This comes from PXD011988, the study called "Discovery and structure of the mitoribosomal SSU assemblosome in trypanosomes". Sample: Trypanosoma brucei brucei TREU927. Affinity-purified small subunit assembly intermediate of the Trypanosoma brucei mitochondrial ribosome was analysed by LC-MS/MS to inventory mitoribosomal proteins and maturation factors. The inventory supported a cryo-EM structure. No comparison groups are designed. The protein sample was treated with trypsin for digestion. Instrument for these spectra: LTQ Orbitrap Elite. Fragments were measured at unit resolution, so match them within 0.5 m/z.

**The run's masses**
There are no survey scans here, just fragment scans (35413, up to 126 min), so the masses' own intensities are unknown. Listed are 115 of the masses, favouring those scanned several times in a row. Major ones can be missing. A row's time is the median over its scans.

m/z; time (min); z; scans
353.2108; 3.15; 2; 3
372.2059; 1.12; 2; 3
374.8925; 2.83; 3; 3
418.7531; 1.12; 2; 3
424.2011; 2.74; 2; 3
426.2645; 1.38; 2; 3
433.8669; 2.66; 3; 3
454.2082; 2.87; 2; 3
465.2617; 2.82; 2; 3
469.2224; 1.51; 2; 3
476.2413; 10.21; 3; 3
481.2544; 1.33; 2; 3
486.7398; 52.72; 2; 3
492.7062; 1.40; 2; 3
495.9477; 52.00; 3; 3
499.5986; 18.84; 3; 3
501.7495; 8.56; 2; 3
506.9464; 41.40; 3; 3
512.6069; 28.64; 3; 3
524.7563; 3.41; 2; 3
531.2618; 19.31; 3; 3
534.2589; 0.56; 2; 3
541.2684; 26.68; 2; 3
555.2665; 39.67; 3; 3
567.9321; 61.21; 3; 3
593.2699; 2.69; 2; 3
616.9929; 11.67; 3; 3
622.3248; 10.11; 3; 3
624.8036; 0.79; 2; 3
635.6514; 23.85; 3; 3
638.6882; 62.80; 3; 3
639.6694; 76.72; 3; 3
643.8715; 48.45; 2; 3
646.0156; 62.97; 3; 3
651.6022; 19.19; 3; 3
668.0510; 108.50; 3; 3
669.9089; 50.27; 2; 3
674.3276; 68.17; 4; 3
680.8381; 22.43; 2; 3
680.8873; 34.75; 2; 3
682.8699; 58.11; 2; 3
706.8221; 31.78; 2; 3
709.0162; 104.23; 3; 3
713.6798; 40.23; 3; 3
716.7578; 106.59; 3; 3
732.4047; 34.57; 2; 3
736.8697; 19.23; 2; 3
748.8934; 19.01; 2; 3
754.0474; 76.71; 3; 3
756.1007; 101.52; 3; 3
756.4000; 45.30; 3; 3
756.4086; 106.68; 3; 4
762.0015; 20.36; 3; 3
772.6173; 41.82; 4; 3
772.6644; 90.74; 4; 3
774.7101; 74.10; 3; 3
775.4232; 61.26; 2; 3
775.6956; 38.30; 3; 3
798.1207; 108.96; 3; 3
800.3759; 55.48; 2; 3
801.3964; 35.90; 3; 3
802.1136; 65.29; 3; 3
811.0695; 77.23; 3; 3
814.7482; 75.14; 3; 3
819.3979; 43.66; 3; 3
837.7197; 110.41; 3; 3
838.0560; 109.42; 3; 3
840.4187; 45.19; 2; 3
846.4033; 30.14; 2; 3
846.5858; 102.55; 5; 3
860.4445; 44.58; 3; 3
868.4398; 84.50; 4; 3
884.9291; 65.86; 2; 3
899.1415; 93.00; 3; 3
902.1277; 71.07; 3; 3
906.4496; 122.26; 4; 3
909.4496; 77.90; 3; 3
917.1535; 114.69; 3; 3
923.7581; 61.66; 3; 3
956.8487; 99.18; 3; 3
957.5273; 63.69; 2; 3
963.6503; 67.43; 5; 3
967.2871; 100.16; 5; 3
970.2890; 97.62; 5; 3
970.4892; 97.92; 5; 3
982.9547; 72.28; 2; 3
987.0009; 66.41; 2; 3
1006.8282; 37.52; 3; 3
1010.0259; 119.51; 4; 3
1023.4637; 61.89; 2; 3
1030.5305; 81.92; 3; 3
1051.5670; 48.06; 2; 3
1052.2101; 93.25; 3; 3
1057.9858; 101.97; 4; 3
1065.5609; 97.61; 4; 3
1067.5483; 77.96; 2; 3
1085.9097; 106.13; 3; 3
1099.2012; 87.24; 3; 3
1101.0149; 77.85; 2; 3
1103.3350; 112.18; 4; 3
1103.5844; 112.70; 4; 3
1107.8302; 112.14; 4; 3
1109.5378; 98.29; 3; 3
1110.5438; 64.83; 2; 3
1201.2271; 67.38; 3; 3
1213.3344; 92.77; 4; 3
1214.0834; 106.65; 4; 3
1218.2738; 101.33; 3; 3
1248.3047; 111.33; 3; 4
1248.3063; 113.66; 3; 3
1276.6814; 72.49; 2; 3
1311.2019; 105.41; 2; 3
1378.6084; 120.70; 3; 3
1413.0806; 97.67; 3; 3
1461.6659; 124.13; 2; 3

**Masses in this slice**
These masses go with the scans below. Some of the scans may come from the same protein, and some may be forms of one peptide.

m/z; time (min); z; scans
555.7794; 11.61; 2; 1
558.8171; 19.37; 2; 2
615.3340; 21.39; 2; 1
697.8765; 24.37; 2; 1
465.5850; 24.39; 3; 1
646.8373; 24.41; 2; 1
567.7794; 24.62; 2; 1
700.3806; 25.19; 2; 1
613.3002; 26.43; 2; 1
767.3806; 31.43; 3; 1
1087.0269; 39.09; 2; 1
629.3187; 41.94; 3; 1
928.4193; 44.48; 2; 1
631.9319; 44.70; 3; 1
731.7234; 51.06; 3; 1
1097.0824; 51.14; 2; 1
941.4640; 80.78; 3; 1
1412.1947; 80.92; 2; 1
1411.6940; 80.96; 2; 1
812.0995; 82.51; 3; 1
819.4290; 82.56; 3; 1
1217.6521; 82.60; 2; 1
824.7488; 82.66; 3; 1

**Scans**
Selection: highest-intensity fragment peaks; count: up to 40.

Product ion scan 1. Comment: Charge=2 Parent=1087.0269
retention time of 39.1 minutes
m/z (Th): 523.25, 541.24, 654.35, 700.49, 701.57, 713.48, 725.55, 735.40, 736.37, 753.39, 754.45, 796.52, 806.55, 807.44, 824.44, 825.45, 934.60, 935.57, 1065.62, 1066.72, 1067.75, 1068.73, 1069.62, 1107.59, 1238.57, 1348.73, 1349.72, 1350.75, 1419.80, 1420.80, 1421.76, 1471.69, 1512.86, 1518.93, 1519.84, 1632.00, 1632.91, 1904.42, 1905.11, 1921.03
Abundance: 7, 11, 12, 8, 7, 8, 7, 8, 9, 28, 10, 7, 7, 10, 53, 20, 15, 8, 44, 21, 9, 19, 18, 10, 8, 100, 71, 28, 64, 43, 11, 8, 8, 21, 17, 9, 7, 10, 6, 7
Possible identities:
- HNSSDIVAPADMPTYAVVER with an M+1 precursor | probable, 90%
Source protein: Uncharacterized protein (TB927.1.3010, Q4GYS2)
Fragment assignments:
ion	m/z
y_8	934.60
y_9 +M	1065.62
y_12 +PAD	1348.73
y_13 +A	1419.80
y_14 +V	1518.93
y_15 +I	1632.00
y_18 +SSD	1921.03
b_5	541.24
b_6 +I	654.35
b_7 +V	753.39
b_8 +A	824.44
b_11 +PAD	1107.59
b_12 +M	1238.57
b_5-H2O	523.25
b_7-H2O	735.40
b_7-NH3	736.37
b_8-H2O	806.55
b_8-NH3	807.44
a_7	725.55
a_8	796.52
b_7 isotope	754.45
b_8 isotope	825.45
y_8 isotope	935.57
y_9 isotope	1066.72
y_12 isotope	1349.72
y_13 isotope	1420.80
y_14 isotope	1519.84
y_15 isotope	1632.91

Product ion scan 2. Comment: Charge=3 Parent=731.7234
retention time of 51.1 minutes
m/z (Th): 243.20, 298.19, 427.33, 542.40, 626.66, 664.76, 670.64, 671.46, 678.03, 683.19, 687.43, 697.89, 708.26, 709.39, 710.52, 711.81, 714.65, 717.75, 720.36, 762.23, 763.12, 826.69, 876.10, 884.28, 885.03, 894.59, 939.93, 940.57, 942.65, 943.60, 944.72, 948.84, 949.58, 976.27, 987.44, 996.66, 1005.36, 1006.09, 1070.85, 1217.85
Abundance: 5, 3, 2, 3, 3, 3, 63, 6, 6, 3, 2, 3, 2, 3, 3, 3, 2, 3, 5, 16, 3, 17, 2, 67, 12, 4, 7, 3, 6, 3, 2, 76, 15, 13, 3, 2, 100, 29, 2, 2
Possible identities:
- AILEDEAPHFQPSAVGALSLK | secure, 99%
Source protein: Uncharacterized protein (TB927.1.3010, Q4GYS2)
Fragment assignments:
ion	m/z
y_7	687.43
y_10 +PSA	942.65
y_12 +FQ	1217.85
y_13++ +H	678.03
y_15++ +AP	762.23
y_16++ +E	826.69
y_17++ +D	884.28
y_18++ +E	948.84
y_19++ +L	1005.36
y_19+++	670.64
y_20+++ +I	708.26
b_3 +AIL	298.19
b_4 +E	427.33
b_5 +D	542.40
b_9	976.27
y_2-NH3	243.20
b_13-H2O++	709.39
y_10 isotope	943.60

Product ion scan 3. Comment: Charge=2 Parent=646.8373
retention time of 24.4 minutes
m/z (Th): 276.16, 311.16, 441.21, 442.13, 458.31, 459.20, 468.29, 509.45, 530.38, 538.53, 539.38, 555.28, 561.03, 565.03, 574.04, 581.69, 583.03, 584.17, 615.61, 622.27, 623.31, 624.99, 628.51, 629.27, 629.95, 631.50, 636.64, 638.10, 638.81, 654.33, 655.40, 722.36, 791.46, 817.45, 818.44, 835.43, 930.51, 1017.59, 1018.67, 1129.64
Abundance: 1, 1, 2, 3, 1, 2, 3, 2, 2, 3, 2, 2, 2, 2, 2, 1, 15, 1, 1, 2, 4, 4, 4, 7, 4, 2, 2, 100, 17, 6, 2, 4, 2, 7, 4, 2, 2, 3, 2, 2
Possible identities:
- QFSLYADHIAK | secure, 99%
Source protein: Uncharacterized protein (TB927.1.3010, Q4GYS2)
Fragment assignments:
ion	m/z
y_4	468.29
y_6 +AD	654.33
y_7 +Y	817.45
y_9 +SL	1017.59
y_10++ +F	583.03
b_2 +QF	276.16
b_4-NH3	459.20
b_5-NH3	622.27
parent-H2O++	638.10
parent-NH3++	638.81
y_6 isotope	655.40
y_7 isotope	818.44
y_9 isotope	1018.67

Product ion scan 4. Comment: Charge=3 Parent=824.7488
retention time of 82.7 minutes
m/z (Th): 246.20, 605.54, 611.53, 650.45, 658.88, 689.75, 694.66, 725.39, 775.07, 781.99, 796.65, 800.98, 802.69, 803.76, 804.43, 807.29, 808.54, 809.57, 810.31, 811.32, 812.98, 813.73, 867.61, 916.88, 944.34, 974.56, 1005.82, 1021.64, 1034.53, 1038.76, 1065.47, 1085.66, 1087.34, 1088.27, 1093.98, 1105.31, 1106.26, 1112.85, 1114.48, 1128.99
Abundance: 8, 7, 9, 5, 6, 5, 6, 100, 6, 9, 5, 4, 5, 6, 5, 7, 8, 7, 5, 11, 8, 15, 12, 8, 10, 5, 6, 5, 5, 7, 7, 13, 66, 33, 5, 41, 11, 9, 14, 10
Possible identities: no reliable match

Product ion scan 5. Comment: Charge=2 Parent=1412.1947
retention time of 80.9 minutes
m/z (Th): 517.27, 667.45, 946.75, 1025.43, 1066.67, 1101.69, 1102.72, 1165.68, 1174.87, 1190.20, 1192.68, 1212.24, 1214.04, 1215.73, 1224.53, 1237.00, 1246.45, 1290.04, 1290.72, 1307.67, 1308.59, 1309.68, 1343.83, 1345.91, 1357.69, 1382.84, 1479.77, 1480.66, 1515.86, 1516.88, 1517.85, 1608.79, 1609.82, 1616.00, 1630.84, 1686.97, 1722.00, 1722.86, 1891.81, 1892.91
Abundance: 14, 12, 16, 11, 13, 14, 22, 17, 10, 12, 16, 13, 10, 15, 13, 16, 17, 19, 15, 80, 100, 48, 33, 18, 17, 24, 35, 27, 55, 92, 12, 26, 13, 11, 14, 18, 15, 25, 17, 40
Possible identities:
- RPVTNAFC[+57.0215]FVDGDEIGLEAVDAIWK with an M+1 precursor | probable, 90%
Source protein: Uncharacterized protein (TB927.1.3010, Q4GYS2)
Fragment assignments:
ion	m/z
y_4	517.27
y_10	1101.69
y_12 +EI	1343.83
y_14 +GD	1515.86
y_15 +D	1630.84
b_10	1192.68
b_11 +D	1307.67
b_13 +GD	1479.77
b_14 +E	1608.79
b_15 +I	1722.00
b_11-NH3	1290.72
b_13 isotope	1480.66
b_14 isotope	1609.82

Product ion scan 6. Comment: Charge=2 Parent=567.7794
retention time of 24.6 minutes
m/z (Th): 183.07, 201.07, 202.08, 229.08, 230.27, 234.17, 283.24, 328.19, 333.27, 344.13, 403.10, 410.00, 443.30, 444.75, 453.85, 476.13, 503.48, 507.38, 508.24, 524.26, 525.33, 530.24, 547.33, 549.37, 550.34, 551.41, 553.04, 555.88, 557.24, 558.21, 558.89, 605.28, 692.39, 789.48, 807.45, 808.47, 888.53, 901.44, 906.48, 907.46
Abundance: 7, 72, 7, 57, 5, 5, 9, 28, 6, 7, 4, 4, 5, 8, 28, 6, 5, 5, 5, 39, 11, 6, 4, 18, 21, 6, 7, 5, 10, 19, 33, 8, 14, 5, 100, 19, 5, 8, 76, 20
Possible identities:
- DLVDSEELSK | secure, 99%
Source protein: Uncharacterized protein (TB927.1.3010, Q4GYS2)
Fragment assignments:
ion	m/z
y_2 +SK	234.17
y_5 +EEL	605.28
y_6 +S	692.39
y_7 +D	807.45
y_8 +V	906.48
y_8++	453.85
b_2 +DL	229.08
b_3 +V	328.19
b_4 +D	443.30
b_5 +S	530.24
b_8 +EEL	901.44
y_7-H2O	789.48
y_8-H2O	888.53
y_8-H2O++	444.75
a_2	201.07
parent-H2O++	558.89
y_7 isotope	808.47
y_8 isotope	907.46

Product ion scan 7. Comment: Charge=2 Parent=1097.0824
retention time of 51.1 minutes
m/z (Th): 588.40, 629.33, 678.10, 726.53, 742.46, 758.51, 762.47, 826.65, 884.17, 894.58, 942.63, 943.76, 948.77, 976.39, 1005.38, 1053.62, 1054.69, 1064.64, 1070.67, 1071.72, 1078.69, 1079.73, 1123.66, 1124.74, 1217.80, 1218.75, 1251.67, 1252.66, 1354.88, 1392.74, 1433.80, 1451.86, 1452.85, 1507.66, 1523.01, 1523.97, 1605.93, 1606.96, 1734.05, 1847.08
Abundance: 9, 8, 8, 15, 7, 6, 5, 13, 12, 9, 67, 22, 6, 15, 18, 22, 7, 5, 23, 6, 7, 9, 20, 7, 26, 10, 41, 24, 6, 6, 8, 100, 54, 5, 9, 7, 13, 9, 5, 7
Same neutral mass as scan 2, in a different charge state and at about the same time. The peaks in common include scan 2's b_9, y_10, y_12, y_13++, y_16++, y_17++, y_18++ and y_19++.
Possible identities:
- AILEDEAPHFQPSAVGALSLK | secure, 99%
Source protein: Uncharacterized protein (TB927.1.3010, Q4GYS2)
Fragment assignments:
ion	m/z
y_6	588.40
y_8 +AV	758.51
y_10 +PS	942.63
y_11 +Q	1070.67
y_12 +F	1217.80
y_13 +H	1354.88
y_13++	678.10
y_14 +P	1451.86
y_14++	726.53
y_15 +A	1523.01
y_16++ +E	826.65
y_17++ +D	884.17
y_18++ +E	948.77
y_19++ +L	1005.38
b_7	742.46
b_9 +PH	976.39
b_10 +F	1123.66
b_11 +Q	1251.67
b_15	1605.93
b_17 +GA	1734.05
b_18 +L	1847.08
y_11-NH3	1053.62
y_14-H2O	1433.80
y_10 isotope	943.76
y_11-NH3 isotope	1054.69
y_11 isotope	1071.72
b_10 isotope	1124.74
y_12 isotope	1218.75
b_11 isotope	1252.66
y_14 isotope	1452.85
y_15 isotope	1523.97
b_15 isotope	1606.96

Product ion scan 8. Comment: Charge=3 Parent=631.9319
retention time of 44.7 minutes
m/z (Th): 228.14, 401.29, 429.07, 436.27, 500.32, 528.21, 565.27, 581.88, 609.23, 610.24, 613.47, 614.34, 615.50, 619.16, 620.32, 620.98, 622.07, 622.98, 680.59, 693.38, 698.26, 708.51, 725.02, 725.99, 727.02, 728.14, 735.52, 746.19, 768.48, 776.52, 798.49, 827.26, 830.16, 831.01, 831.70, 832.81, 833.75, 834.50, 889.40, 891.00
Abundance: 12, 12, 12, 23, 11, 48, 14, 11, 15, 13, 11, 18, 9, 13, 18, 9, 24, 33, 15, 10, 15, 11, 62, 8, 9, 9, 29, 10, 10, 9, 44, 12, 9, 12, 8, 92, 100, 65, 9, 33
Possible identities:
- LNAFPDADVYVC[+57.0215]C[+57.0215]PSK + a calcium ion in place of two protons (+37.947 Da) (site open) | uncertain, 40%
- another sequence or form | uncertain, 60%
Source protein: Uncharacterized protein (TB927.1.3010, Q4GYS2), if the peptide is right
Fragment assignments:
ion	m/z
y_10++	619.16
y_12++ +PD	725.02
y_13++ +F	798.49
y_14++ +A	833.75
y_15++ +N	891.00
b_2 +LN	228.14
b_14++	831.01
b_11-H2O++	613.47
b_12-H2O++	693.38

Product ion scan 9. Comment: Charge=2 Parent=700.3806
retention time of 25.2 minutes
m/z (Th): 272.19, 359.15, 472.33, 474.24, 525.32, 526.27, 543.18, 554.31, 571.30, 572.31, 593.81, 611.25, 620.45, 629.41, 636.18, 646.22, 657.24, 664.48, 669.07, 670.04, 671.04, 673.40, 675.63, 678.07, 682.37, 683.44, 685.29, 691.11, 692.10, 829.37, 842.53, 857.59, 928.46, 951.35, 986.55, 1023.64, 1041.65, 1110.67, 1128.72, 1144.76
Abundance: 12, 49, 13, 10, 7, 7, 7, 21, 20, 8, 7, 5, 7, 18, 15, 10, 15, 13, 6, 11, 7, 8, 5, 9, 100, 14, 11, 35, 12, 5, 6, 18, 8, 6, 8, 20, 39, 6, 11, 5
Possible identities:
- AALGTEGTQVLSPR | secure, 99%
Source protein: Transmembrane protein (Tb06.30P15.330, Q586I1)
Fragment assignments:
ion	m/z
y_2 +PR	272.19
y_3 +S	359.15
y_4 +L	472.33
y_5 +V	571.30
y_8 +GTQ	857.59
y_9 +E	986.55
y_11 +GT	1144.76
y_12++ +L	629.41
b_6	543.18
b_9 +GTQ	829.37
b_10 +V	928.46
b_11 +L	1041.65
b_12 +S	1128.72
y_5-NH3	554.31
y_6-NH3	682.37
y_12-H2O++	620.45
b_6-H2O	525.32
b_11-H2O	1023.64
b_12-H2O	1110.67
a_8	673.40
parent-H2O++	691.11
y_5 isotope	572.31

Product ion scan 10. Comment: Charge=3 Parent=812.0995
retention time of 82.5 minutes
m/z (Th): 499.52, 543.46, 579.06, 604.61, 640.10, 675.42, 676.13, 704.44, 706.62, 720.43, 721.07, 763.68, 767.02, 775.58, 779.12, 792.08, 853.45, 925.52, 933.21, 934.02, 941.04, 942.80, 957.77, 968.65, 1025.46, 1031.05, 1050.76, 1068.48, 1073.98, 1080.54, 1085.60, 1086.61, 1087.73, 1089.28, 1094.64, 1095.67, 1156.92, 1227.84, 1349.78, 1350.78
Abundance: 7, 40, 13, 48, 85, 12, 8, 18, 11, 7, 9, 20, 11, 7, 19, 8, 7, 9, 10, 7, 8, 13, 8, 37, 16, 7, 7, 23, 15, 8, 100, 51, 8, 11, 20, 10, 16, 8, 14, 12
Possible identities:
- EGLPEDVLAAVIAAPGQVTVEEAR | probable, 90%
Source protein: Uncharacterized protein (TB927.1.3010, Q4GYS2)
Fragment assignments:
ion	m/z
y_6	704.44
y_10	1085.60
y_10++	543.46
y_11++ +A	579.06
y_12 +A	1227.84
y_14++ +VI	720.43
y_21++	1068.48
b_8	853.45
b_11 +AAV	1094.64
b_12++ +I	604.61
b_13++ +A	640.10
b_14 +A	1349.78
b_14++	675.42
y_10 isotope	1086.61
b_11 isotope	1095.67
b_14 isotope	1350.78

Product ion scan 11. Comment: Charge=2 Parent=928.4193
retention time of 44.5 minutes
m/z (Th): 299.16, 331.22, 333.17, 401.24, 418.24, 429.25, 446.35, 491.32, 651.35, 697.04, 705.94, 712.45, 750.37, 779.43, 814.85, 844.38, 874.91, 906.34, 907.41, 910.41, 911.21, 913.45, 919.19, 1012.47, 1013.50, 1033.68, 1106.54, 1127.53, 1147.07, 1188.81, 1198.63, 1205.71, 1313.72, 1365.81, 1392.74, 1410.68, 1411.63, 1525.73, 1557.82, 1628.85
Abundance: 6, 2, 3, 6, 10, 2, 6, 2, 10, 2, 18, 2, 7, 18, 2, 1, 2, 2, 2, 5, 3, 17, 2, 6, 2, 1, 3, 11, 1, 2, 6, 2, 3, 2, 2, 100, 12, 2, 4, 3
Possible identities:
- LNAFPDADVYVC[+57.0215]C[+57.0215]PSK | secure, 99%
Source protein: Uncharacterized protein (TB927.1.3010, Q4GYS2)
Fragment assignments:
ion	m/z
y_3 +PSK	331.22
y_4 +C[+57.0215]	491.32
y_5 +C[+57.0215]	651.35
y_6 +V	750.37
y_7 +Y	913.45
y_8 +V	1012.47
y_9 +D	1127.53
y_10 +A	1198.63
y_11 +D	1313.72
y_12 +P	1410.68
y_12++	705.94
y_13 +F	1557.82
y_13++	779.43
y_14 +A	1628.85
b_3 +LNA	299.16
b_4 +F	446.35
b_8	844.38
b_10 +VY	1106.54
b_11 +V	1205.71
b_13 +C[+57.0215]C[+57.0215]	1525.73
y_12-H2O	1392.74
b_4-NH3	429.25
b_7-NH3	712.45
a_4	418.24
y_8 isotope	1013.50
y_12 isotope	1411.63

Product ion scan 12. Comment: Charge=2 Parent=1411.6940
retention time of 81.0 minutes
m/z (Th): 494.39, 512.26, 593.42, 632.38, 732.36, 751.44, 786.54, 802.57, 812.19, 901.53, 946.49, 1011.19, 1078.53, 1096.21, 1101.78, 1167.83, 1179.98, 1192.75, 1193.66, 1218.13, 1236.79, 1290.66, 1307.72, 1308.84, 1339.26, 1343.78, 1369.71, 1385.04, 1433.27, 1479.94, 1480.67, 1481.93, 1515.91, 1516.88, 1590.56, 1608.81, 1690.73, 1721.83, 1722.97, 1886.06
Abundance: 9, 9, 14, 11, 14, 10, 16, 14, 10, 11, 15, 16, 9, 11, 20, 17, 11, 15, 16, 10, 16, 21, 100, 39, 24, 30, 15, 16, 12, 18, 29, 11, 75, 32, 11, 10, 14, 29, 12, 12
Possible identities:
- RPVTNAFC[+57.0215]FVDGDEIGLEAVDAIWK | probable, 90%
Source protein: Uncharacterized protein (TB927.1.3010, Q4GYS2)
Fragment assignments:
ion	m/z
y_5	632.38
y_7 +AV	802.57
y_10 +GLE	1101.78
y_12 +EI	1343.78
y_14 +GD	1515.91
b_7	786.54
b_8 +C[+57.0215]	946.49
b_10 +FV	1192.75
b_11 +D	1307.72
b_14 +GDE	1608.81
b_15 +I	1721.83
b_18++ +GLE	1011.19
b_20++ +AV	1096.21
b_11-NH3	1290.66
b_11 isotope	1308.84
y_14 isotope	1516.88
b_15 isotope	1722.97

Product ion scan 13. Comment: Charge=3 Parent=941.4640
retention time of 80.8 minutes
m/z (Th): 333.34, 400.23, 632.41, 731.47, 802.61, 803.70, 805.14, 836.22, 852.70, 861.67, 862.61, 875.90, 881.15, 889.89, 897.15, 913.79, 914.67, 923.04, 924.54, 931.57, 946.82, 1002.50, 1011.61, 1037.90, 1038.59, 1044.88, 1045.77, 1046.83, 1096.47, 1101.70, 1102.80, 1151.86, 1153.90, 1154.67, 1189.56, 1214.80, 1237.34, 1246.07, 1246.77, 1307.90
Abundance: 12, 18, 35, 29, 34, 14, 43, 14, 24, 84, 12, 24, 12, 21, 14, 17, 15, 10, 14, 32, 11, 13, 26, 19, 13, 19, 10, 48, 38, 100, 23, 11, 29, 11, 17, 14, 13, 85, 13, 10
Same neutral mass as scan 12, in a different charge state and at about the same time. The peaks in common include scan 12's b_20++, y_5, y_7 and y_10.
Possible identities:
- RPVTNAFC[+57.0215]FVDGDEIGLEAVDAIWK | probable, 90%
Source protein: Uncharacterized protein (TB927.1.3010, Q4GYS2)
Fragment assignments:
ion	m/z
y_2 +WK	333.34
y_5 +DAI	632.41
y_6 +V	731.47
y_7 +A	802.61
y_8 +E	931.57
y_10 +GL	1101.70
y_11 +I	1214.80
b_14++	805.14
b_15++ +I	861.67
b_16++ +G	889.89
b_17++ +L	946.82
b_19++ +EA	1046.83
b_20++ +V	1096.47
b_21++ +D	1153.90
b_23++ +AI	1246.07
b_15-H2O++	852.70
b_16-H2O++	881.15
y_7 isotope	803.70
y_10 isotope	1102.80

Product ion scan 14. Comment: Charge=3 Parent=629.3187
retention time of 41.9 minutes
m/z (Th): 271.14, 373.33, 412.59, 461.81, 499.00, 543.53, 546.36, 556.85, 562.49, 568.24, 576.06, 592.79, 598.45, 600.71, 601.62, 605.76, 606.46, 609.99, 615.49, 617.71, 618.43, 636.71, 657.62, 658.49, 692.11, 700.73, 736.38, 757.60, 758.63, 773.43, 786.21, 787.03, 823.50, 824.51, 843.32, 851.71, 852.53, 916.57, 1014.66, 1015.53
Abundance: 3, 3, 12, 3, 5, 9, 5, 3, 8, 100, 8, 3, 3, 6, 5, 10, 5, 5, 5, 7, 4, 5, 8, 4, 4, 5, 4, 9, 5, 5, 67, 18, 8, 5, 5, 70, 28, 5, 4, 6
Possible identities:
- ALMGNQADYVPLHVAMR | secure, 99%
Source protein: Uncharacterized protein (TB927.1.3010, Q4GYS2)
Fragment assignments:
ion	m/z
y_7	823.50
y_7++	412.59
y_9++ +YV	543.53
y_13++	757.60
y_14++ +G	786.21
y_15++ +M	851.71
y_15+++	568.24
y_16+++ +L	605.76
b_4	373.33
b_6 +NQ	615.49
y_7 isotope	824.51

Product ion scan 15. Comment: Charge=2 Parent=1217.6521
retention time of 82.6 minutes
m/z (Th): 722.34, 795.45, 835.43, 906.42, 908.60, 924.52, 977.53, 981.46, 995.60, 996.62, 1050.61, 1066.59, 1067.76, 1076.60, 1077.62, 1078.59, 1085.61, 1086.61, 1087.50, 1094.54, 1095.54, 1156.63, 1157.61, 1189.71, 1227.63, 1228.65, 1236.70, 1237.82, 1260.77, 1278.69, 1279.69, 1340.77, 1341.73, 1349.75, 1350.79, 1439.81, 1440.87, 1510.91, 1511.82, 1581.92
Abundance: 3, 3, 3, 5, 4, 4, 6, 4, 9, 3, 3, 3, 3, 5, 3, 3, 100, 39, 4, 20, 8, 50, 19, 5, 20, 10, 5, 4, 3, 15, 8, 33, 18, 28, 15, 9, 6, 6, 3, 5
The same neutral mass as scan 10, at another charge and at about the same time. Recurring here: scan 10's b_11, b_14, y_10 and y_12.
Possible identities:
- EGLPEDVLAAVIAAPGQVTVEEAR | probable, 90%
Source protein: Uncharacterized protein (TB927.1.3010, Q4GYS2)
Fragment assignments:
ion	m/z
y_10	1085.61
y_11 +A	1156.63
y_12 +A	1227.63
y_13 +I	1340.77
y_14 +V	1439.81
y_15 +A	1510.91
y_16 +A	1581.92
b_9	924.52
b_10 +A	995.60
b_11 +V	1094.54
b_13 +IA	1278.69
b_14 +A	1349.75
b_7-H2O	722.34
b_8-H2O	835.43
b_9-H2O	906.42
b_10-H2O	977.53
b_11-H2O	1076.60
b_12-H2O	1189.71
b_13-H2O	1260.77
a_11	1066.59
b_10 isotope	996.62
y_10 isotope	1086.61
b_11 isotope	1095.54
y_11 isotope	1157.61
y_12 isotope	1228.65
b_13 isotope	1279.69
y_13 isotope	1341.73
b_14 isotope	1350.79
y_14 isotope	1440.87
y_15 isotope	1511.82

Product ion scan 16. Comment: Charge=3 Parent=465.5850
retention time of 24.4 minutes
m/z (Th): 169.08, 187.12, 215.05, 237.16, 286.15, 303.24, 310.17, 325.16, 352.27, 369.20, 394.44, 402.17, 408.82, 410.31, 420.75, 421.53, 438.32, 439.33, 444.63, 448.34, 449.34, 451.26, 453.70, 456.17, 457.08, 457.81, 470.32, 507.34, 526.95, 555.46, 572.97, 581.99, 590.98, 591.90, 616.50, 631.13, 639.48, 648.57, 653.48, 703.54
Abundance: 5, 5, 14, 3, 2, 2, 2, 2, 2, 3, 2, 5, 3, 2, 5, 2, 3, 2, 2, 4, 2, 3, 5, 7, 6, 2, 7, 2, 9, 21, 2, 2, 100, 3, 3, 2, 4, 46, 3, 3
Possible identities:
- VDAGLVHLTADGAR | secure, 99%
Source protein: Uncharacterized protein (TB927.1.3010, Q4GYS2)
Fragment assignments:
ion	m/z
y_3 +GAR	303.24
y_7	703.54
y_7++	352.27
y_8++ +H	420.75
y_9++ +V	470.32
y_10++ +L	526.95
y_12++ +AG	590.98
y_13++ +D	648.57
b_2 +VD	215.05
b_5 +AGL	456.17
b_4-H2O	325.16
b_5-H2O	438.32
a_2	187.12
y_11++ or b_6	555.46

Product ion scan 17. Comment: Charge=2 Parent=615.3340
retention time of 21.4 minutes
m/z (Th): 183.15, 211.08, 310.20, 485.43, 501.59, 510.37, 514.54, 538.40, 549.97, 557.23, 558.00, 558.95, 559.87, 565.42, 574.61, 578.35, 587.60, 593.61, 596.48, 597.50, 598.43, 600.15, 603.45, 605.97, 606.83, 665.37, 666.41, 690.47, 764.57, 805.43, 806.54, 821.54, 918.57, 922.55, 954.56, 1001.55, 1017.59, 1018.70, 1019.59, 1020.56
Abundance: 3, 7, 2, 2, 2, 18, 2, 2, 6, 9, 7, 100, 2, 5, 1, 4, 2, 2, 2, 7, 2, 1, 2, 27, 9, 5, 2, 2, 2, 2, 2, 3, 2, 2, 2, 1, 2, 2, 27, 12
Possible identities:
- IPPTGVSGAQFR | secure, 99%
Source protein: Uncharacterized protein (TB927.1.3010, Q4GYS2)
Fragment assignments:
ion	m/z
y_5	578.35
y_6 +S	665.37
y_8 +GV	821.54
y_9 +T	922.55
y_10 +P	1019.59
y_10++	510.37
y_11++ +P	558.95
b_2 +IP	211.08
b_6	565.42
y_11-H2O++	549.97
a_2	183.15
y_6 isotope	666.41
y_10 isotope	1020.56

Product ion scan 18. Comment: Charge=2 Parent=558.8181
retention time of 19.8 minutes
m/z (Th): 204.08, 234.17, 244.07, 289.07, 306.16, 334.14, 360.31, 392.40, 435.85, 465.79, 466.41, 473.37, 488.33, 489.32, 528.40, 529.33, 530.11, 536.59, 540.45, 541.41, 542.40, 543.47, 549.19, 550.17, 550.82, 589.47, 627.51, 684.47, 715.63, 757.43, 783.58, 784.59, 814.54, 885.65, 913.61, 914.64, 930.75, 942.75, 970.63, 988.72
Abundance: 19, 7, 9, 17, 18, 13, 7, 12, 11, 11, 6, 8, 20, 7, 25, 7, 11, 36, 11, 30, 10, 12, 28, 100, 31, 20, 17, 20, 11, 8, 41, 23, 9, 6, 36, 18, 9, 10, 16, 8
Possible identities:
- WFVRPAGVGK | secure, 99%
Source protein: Uncharacterized protein (TB927.1.3010, Q4GYS2)
Fragment assignments:
ion	m/z
y_2 +GK	204.08
y_4 +GV	360.31
y_6 +PA	528.40
y_7 +R	684.47
y_8 +V	783.58
y_8++	392.40
y_9 +F	930.75
y_9++	465.79
b_2 +WF	334.14
b_4 +VR	589.47
b_6 +PA	757.43
b_7 +G	814.54
b_8 +V	913.61
b_9 +G	970.63
a_2	306.16
a_8	885.65
parent-H2O++	550.17
y_6 isotope	529.33
y_8 isotope	784.59
b_8 isotope	914.64

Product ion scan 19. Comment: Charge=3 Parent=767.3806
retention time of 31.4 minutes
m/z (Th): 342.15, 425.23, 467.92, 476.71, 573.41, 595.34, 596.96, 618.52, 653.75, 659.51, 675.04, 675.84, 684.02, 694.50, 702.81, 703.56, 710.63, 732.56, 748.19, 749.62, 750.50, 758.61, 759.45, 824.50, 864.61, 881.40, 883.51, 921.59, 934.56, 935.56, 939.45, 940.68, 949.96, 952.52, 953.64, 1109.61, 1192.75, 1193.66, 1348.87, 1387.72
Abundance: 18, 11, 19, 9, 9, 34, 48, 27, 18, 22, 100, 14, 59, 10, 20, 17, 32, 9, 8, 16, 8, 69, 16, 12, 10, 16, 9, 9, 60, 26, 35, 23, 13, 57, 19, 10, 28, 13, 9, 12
Possible identities:
- KHNSSDIVAPADMPTYAVVER | probable, 90%
Source protein: Uncharacterized protein (TB927.1.3010, Q4GYS2)
Fragment assignments:
ion	m/z
y_5	573.41
y_8 +PTY	934.56
y_12	1348.87
y_12++	675.04
y_13++ +A	710.63
b_8	881.40
b_9 +A	952.52
b_9++	476.71
b_12++ +PAD	618.52
b_13++ +M	684.02
b_14++ +P	732.56
b_16++ +TY	864.61
y_8++ or b_9-H2O++	467.92
y_8 isotope	935.56
b_9 isotope	953.64

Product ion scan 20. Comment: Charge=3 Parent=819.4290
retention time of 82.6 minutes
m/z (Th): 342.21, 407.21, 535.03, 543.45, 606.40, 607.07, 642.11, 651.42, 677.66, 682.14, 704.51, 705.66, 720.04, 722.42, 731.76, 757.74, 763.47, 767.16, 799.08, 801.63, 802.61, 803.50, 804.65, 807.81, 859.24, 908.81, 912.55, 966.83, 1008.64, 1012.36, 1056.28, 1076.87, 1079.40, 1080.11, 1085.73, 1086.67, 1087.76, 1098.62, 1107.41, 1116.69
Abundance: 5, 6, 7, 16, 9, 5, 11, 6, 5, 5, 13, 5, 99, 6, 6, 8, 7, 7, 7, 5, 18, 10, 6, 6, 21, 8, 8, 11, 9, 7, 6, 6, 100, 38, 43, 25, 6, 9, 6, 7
Possible identities: unassigned

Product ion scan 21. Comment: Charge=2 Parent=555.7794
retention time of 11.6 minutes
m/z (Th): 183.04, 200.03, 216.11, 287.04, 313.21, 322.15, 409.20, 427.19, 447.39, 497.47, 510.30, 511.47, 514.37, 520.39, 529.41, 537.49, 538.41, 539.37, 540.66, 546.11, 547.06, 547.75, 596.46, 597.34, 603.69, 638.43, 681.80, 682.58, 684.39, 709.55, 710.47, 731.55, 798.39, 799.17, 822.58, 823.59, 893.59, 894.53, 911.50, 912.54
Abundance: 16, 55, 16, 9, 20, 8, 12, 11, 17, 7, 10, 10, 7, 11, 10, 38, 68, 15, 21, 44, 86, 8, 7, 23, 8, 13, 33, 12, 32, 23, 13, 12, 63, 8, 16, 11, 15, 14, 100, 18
Possible identities:
- AQLNSSTSFR | secure, 99%
Source protein: Uncharacterized protein (TB927.1.3010, Q4GYS2)
Fragment assignments:
ion	m/z
y_2 +FR	322.15
y_4 +TS	510.30
y_5 +S	597.34
y_6 +S	684.39
y_7 +N	798.39
y_8 +L	911.50
y_9++ +Q	520.39
b_2 +AQ	200.03
b_3 +L	313.21
b_4 +N	427.19
b_5 +S	514.37
y_8-H2O++	447.39
b_2-NH3	183.04
y_3 or b_4-H2O	409.20
parent-H2O++	547.06
y_8 isotope	912.54

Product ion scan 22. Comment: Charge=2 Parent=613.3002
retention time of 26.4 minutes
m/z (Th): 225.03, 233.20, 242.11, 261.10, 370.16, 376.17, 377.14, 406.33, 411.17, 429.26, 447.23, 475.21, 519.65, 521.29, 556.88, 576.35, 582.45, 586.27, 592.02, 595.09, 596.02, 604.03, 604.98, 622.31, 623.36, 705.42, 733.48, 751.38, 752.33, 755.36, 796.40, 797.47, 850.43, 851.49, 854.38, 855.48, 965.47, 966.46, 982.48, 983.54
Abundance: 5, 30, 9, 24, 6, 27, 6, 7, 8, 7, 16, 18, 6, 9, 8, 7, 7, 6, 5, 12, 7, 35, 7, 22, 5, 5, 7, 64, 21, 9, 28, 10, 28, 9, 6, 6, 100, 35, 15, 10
Possible identities:
- LFDVETDTTGK | secure, 99%
Source protein: Uncharacterized protein (TB927.1.3010, Q4GYS2)
Fragment assignments:
ion	m/z
y_4	406.33
y_5 +D	521.29
y_6 +T	622.31
y_7 +E	751.38
y_8 +V	850.43
y_9 +D	965.47
y_10++ +F	556.88
b_3 +LFD	376.17
b_4 +V	475.21
b_6 +ET	705.42
y_7-H2O	733.48
b_5-H2O	586.27
a_2	233.20
a_4	447.23
a_5	576.35
b_2 or y_5++	261.10
parent-H2O++	604.03
b_3 isotope	377.14
y_6 isotope	623.36
y_7 isotope	752.33
y_8 isotope	851.49
y_9 isotope	966.46

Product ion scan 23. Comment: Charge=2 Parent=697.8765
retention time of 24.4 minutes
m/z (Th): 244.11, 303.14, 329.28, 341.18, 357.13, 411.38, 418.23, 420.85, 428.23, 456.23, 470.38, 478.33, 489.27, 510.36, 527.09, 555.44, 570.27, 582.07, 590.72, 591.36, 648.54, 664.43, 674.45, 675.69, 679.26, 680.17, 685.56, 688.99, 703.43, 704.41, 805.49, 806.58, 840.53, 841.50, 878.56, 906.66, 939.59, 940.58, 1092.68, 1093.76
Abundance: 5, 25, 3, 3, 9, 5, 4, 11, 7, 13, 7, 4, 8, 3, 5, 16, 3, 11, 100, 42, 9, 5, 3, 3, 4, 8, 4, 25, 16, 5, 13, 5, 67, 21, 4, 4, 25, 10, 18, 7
Same neutral mass as scan 16, at another charge and at about the same time. Shared peaks include scan 16's b_5, y_3, y_7, y_8++, y_9++, y_10++, y_12++ and y_13++.
Possible identities:
- VDAGLVHLTADGAR | probable, 90%
Source protein: Uncharacterized protein (TB927.1.3010, Q4GYS2)
Fragment assignments:
ion	m/z
y_3 +GAR	303.14
y_4 +D	418.23
y_5 +A	489.27
y_7 +LT	703.43
y_8 +H	840.53
y_8++	420.85
y_9 +V	939.59
y_9++	470.38
y_10++ +L	527.09
y_12++ +AG	590.72
y_13++ +D	648.54
b_5	456.23
b_6 +V	555.44
b_8 +HL	805.49
b_9 +T	906.66
b_11 +AD	1092.68
y_7-H2O	685.56
y_12-H2O++	582.07
b_7-H2O	674.45
a_5	428.23
a_7	664.43
a_9	878.56
parent-H2O++	688.99
y_7 isotope	704.41
b_8 isotope	806.58
y_8 isotope	841.50
y_9 isotope	940.58
b_11 isotope	1093.76

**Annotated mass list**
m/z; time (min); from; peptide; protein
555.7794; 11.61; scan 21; AQLNSSTSFR; Uncharacterized protein (Q4GYS2)
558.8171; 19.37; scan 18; WFVRPAGVGK; Uncharacterized protein (Q4GYS2)
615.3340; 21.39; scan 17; IPPTGVSGAQFR; Uncharacterized protein (Q4GYS2)
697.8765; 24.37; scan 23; VDAGLVHLTADGAR; Uncharacterized protein (Q4GYS2)
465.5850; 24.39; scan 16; VDAGLVHLTADGAR; Uncharacterized protein (Q4GYS2)
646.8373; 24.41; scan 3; QFSLYADHIAK; Uncharacterized protein (Q4GYS2)
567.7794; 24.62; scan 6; DLVDSEELSK; Uncharacterized protein (Q4GYS2)
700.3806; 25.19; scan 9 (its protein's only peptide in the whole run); AALGTEGTQVLSPR; Tb06.30P15.330 (rests on one peptide)
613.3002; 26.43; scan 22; LFDVETDTTGK; Uncharacterized protein (Q4GYS2)
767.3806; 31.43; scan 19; KHNSSDIVAPADMPTYAVVER; Uncharacterized protein (Q4GYS2)
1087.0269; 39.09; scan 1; HNSSDIVAPADMPTYAVVER with an M+1 precursor; Uncharacterized protein (Q4GYS2)
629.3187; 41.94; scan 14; ALMGNQADYVPLHVAMR; Uncharacterized protein (Q4GYS2)
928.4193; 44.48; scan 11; LNAFPDADVYVC[+57.0215]C[+57.0215]PSK; Uncharacterized protein (Q4GYS2)
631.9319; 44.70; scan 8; LNAFPDADVYVC[+57.0215]C[+57.0215]PSK with a calcium ion in place of two protons (+37.947 Da); the site is not settled (only a guess); Uncharacterized protein (Q4GYS2), if the peptide is right
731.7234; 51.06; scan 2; AILEDEAPHFQPSAVGALSLK; Uncharacterized protein (Q4GYS2)
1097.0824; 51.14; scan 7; AILEDEAPHFQPSAVGALSLK; Uncharacterized protein (Q4GYS2)
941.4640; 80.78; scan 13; RPVTNAFC[+57.0215]FVDGDEIGLEAVDAIWK; Uncharacterized protein (Q4GYS2)
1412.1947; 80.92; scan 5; RPVTNAFC[+57.0215]FVDGDEIGLEAVDAIWK with an M+1 precursor; Uncharacterized protein (Q4GYS2)
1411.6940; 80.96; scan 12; RPVTNAFC[+57.0215]FVDGDEIGLEAVDAIWK; Uncharacterized protein (Q4GYS2)
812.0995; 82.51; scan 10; EGLPEDVLAAVIAAPGQVTVEEAR; Uncharacterized protein (Q4GYS2)
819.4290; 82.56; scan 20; unknown; -
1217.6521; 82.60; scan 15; EGLPEDVLAAVIAAPGQVTVEEAR; Uncharacterized protein (Q4GYS2)
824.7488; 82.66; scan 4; unknown; -

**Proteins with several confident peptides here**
- Scans 1, 2, 3, 5, 6, 7, 10, 11, 12, 13, 14, 15, 16, 17, 18, 19, 21, 22 and 23: 14 peptides of Uncharacterized protein (TB927.1.3010, Q4GYS2). These scans cover residues 48-95, 111-143, 152-172, 195-211, 223-232, 246-270, 290-310 and 334-360 of its 372 residues. Scan 8 may belong here too.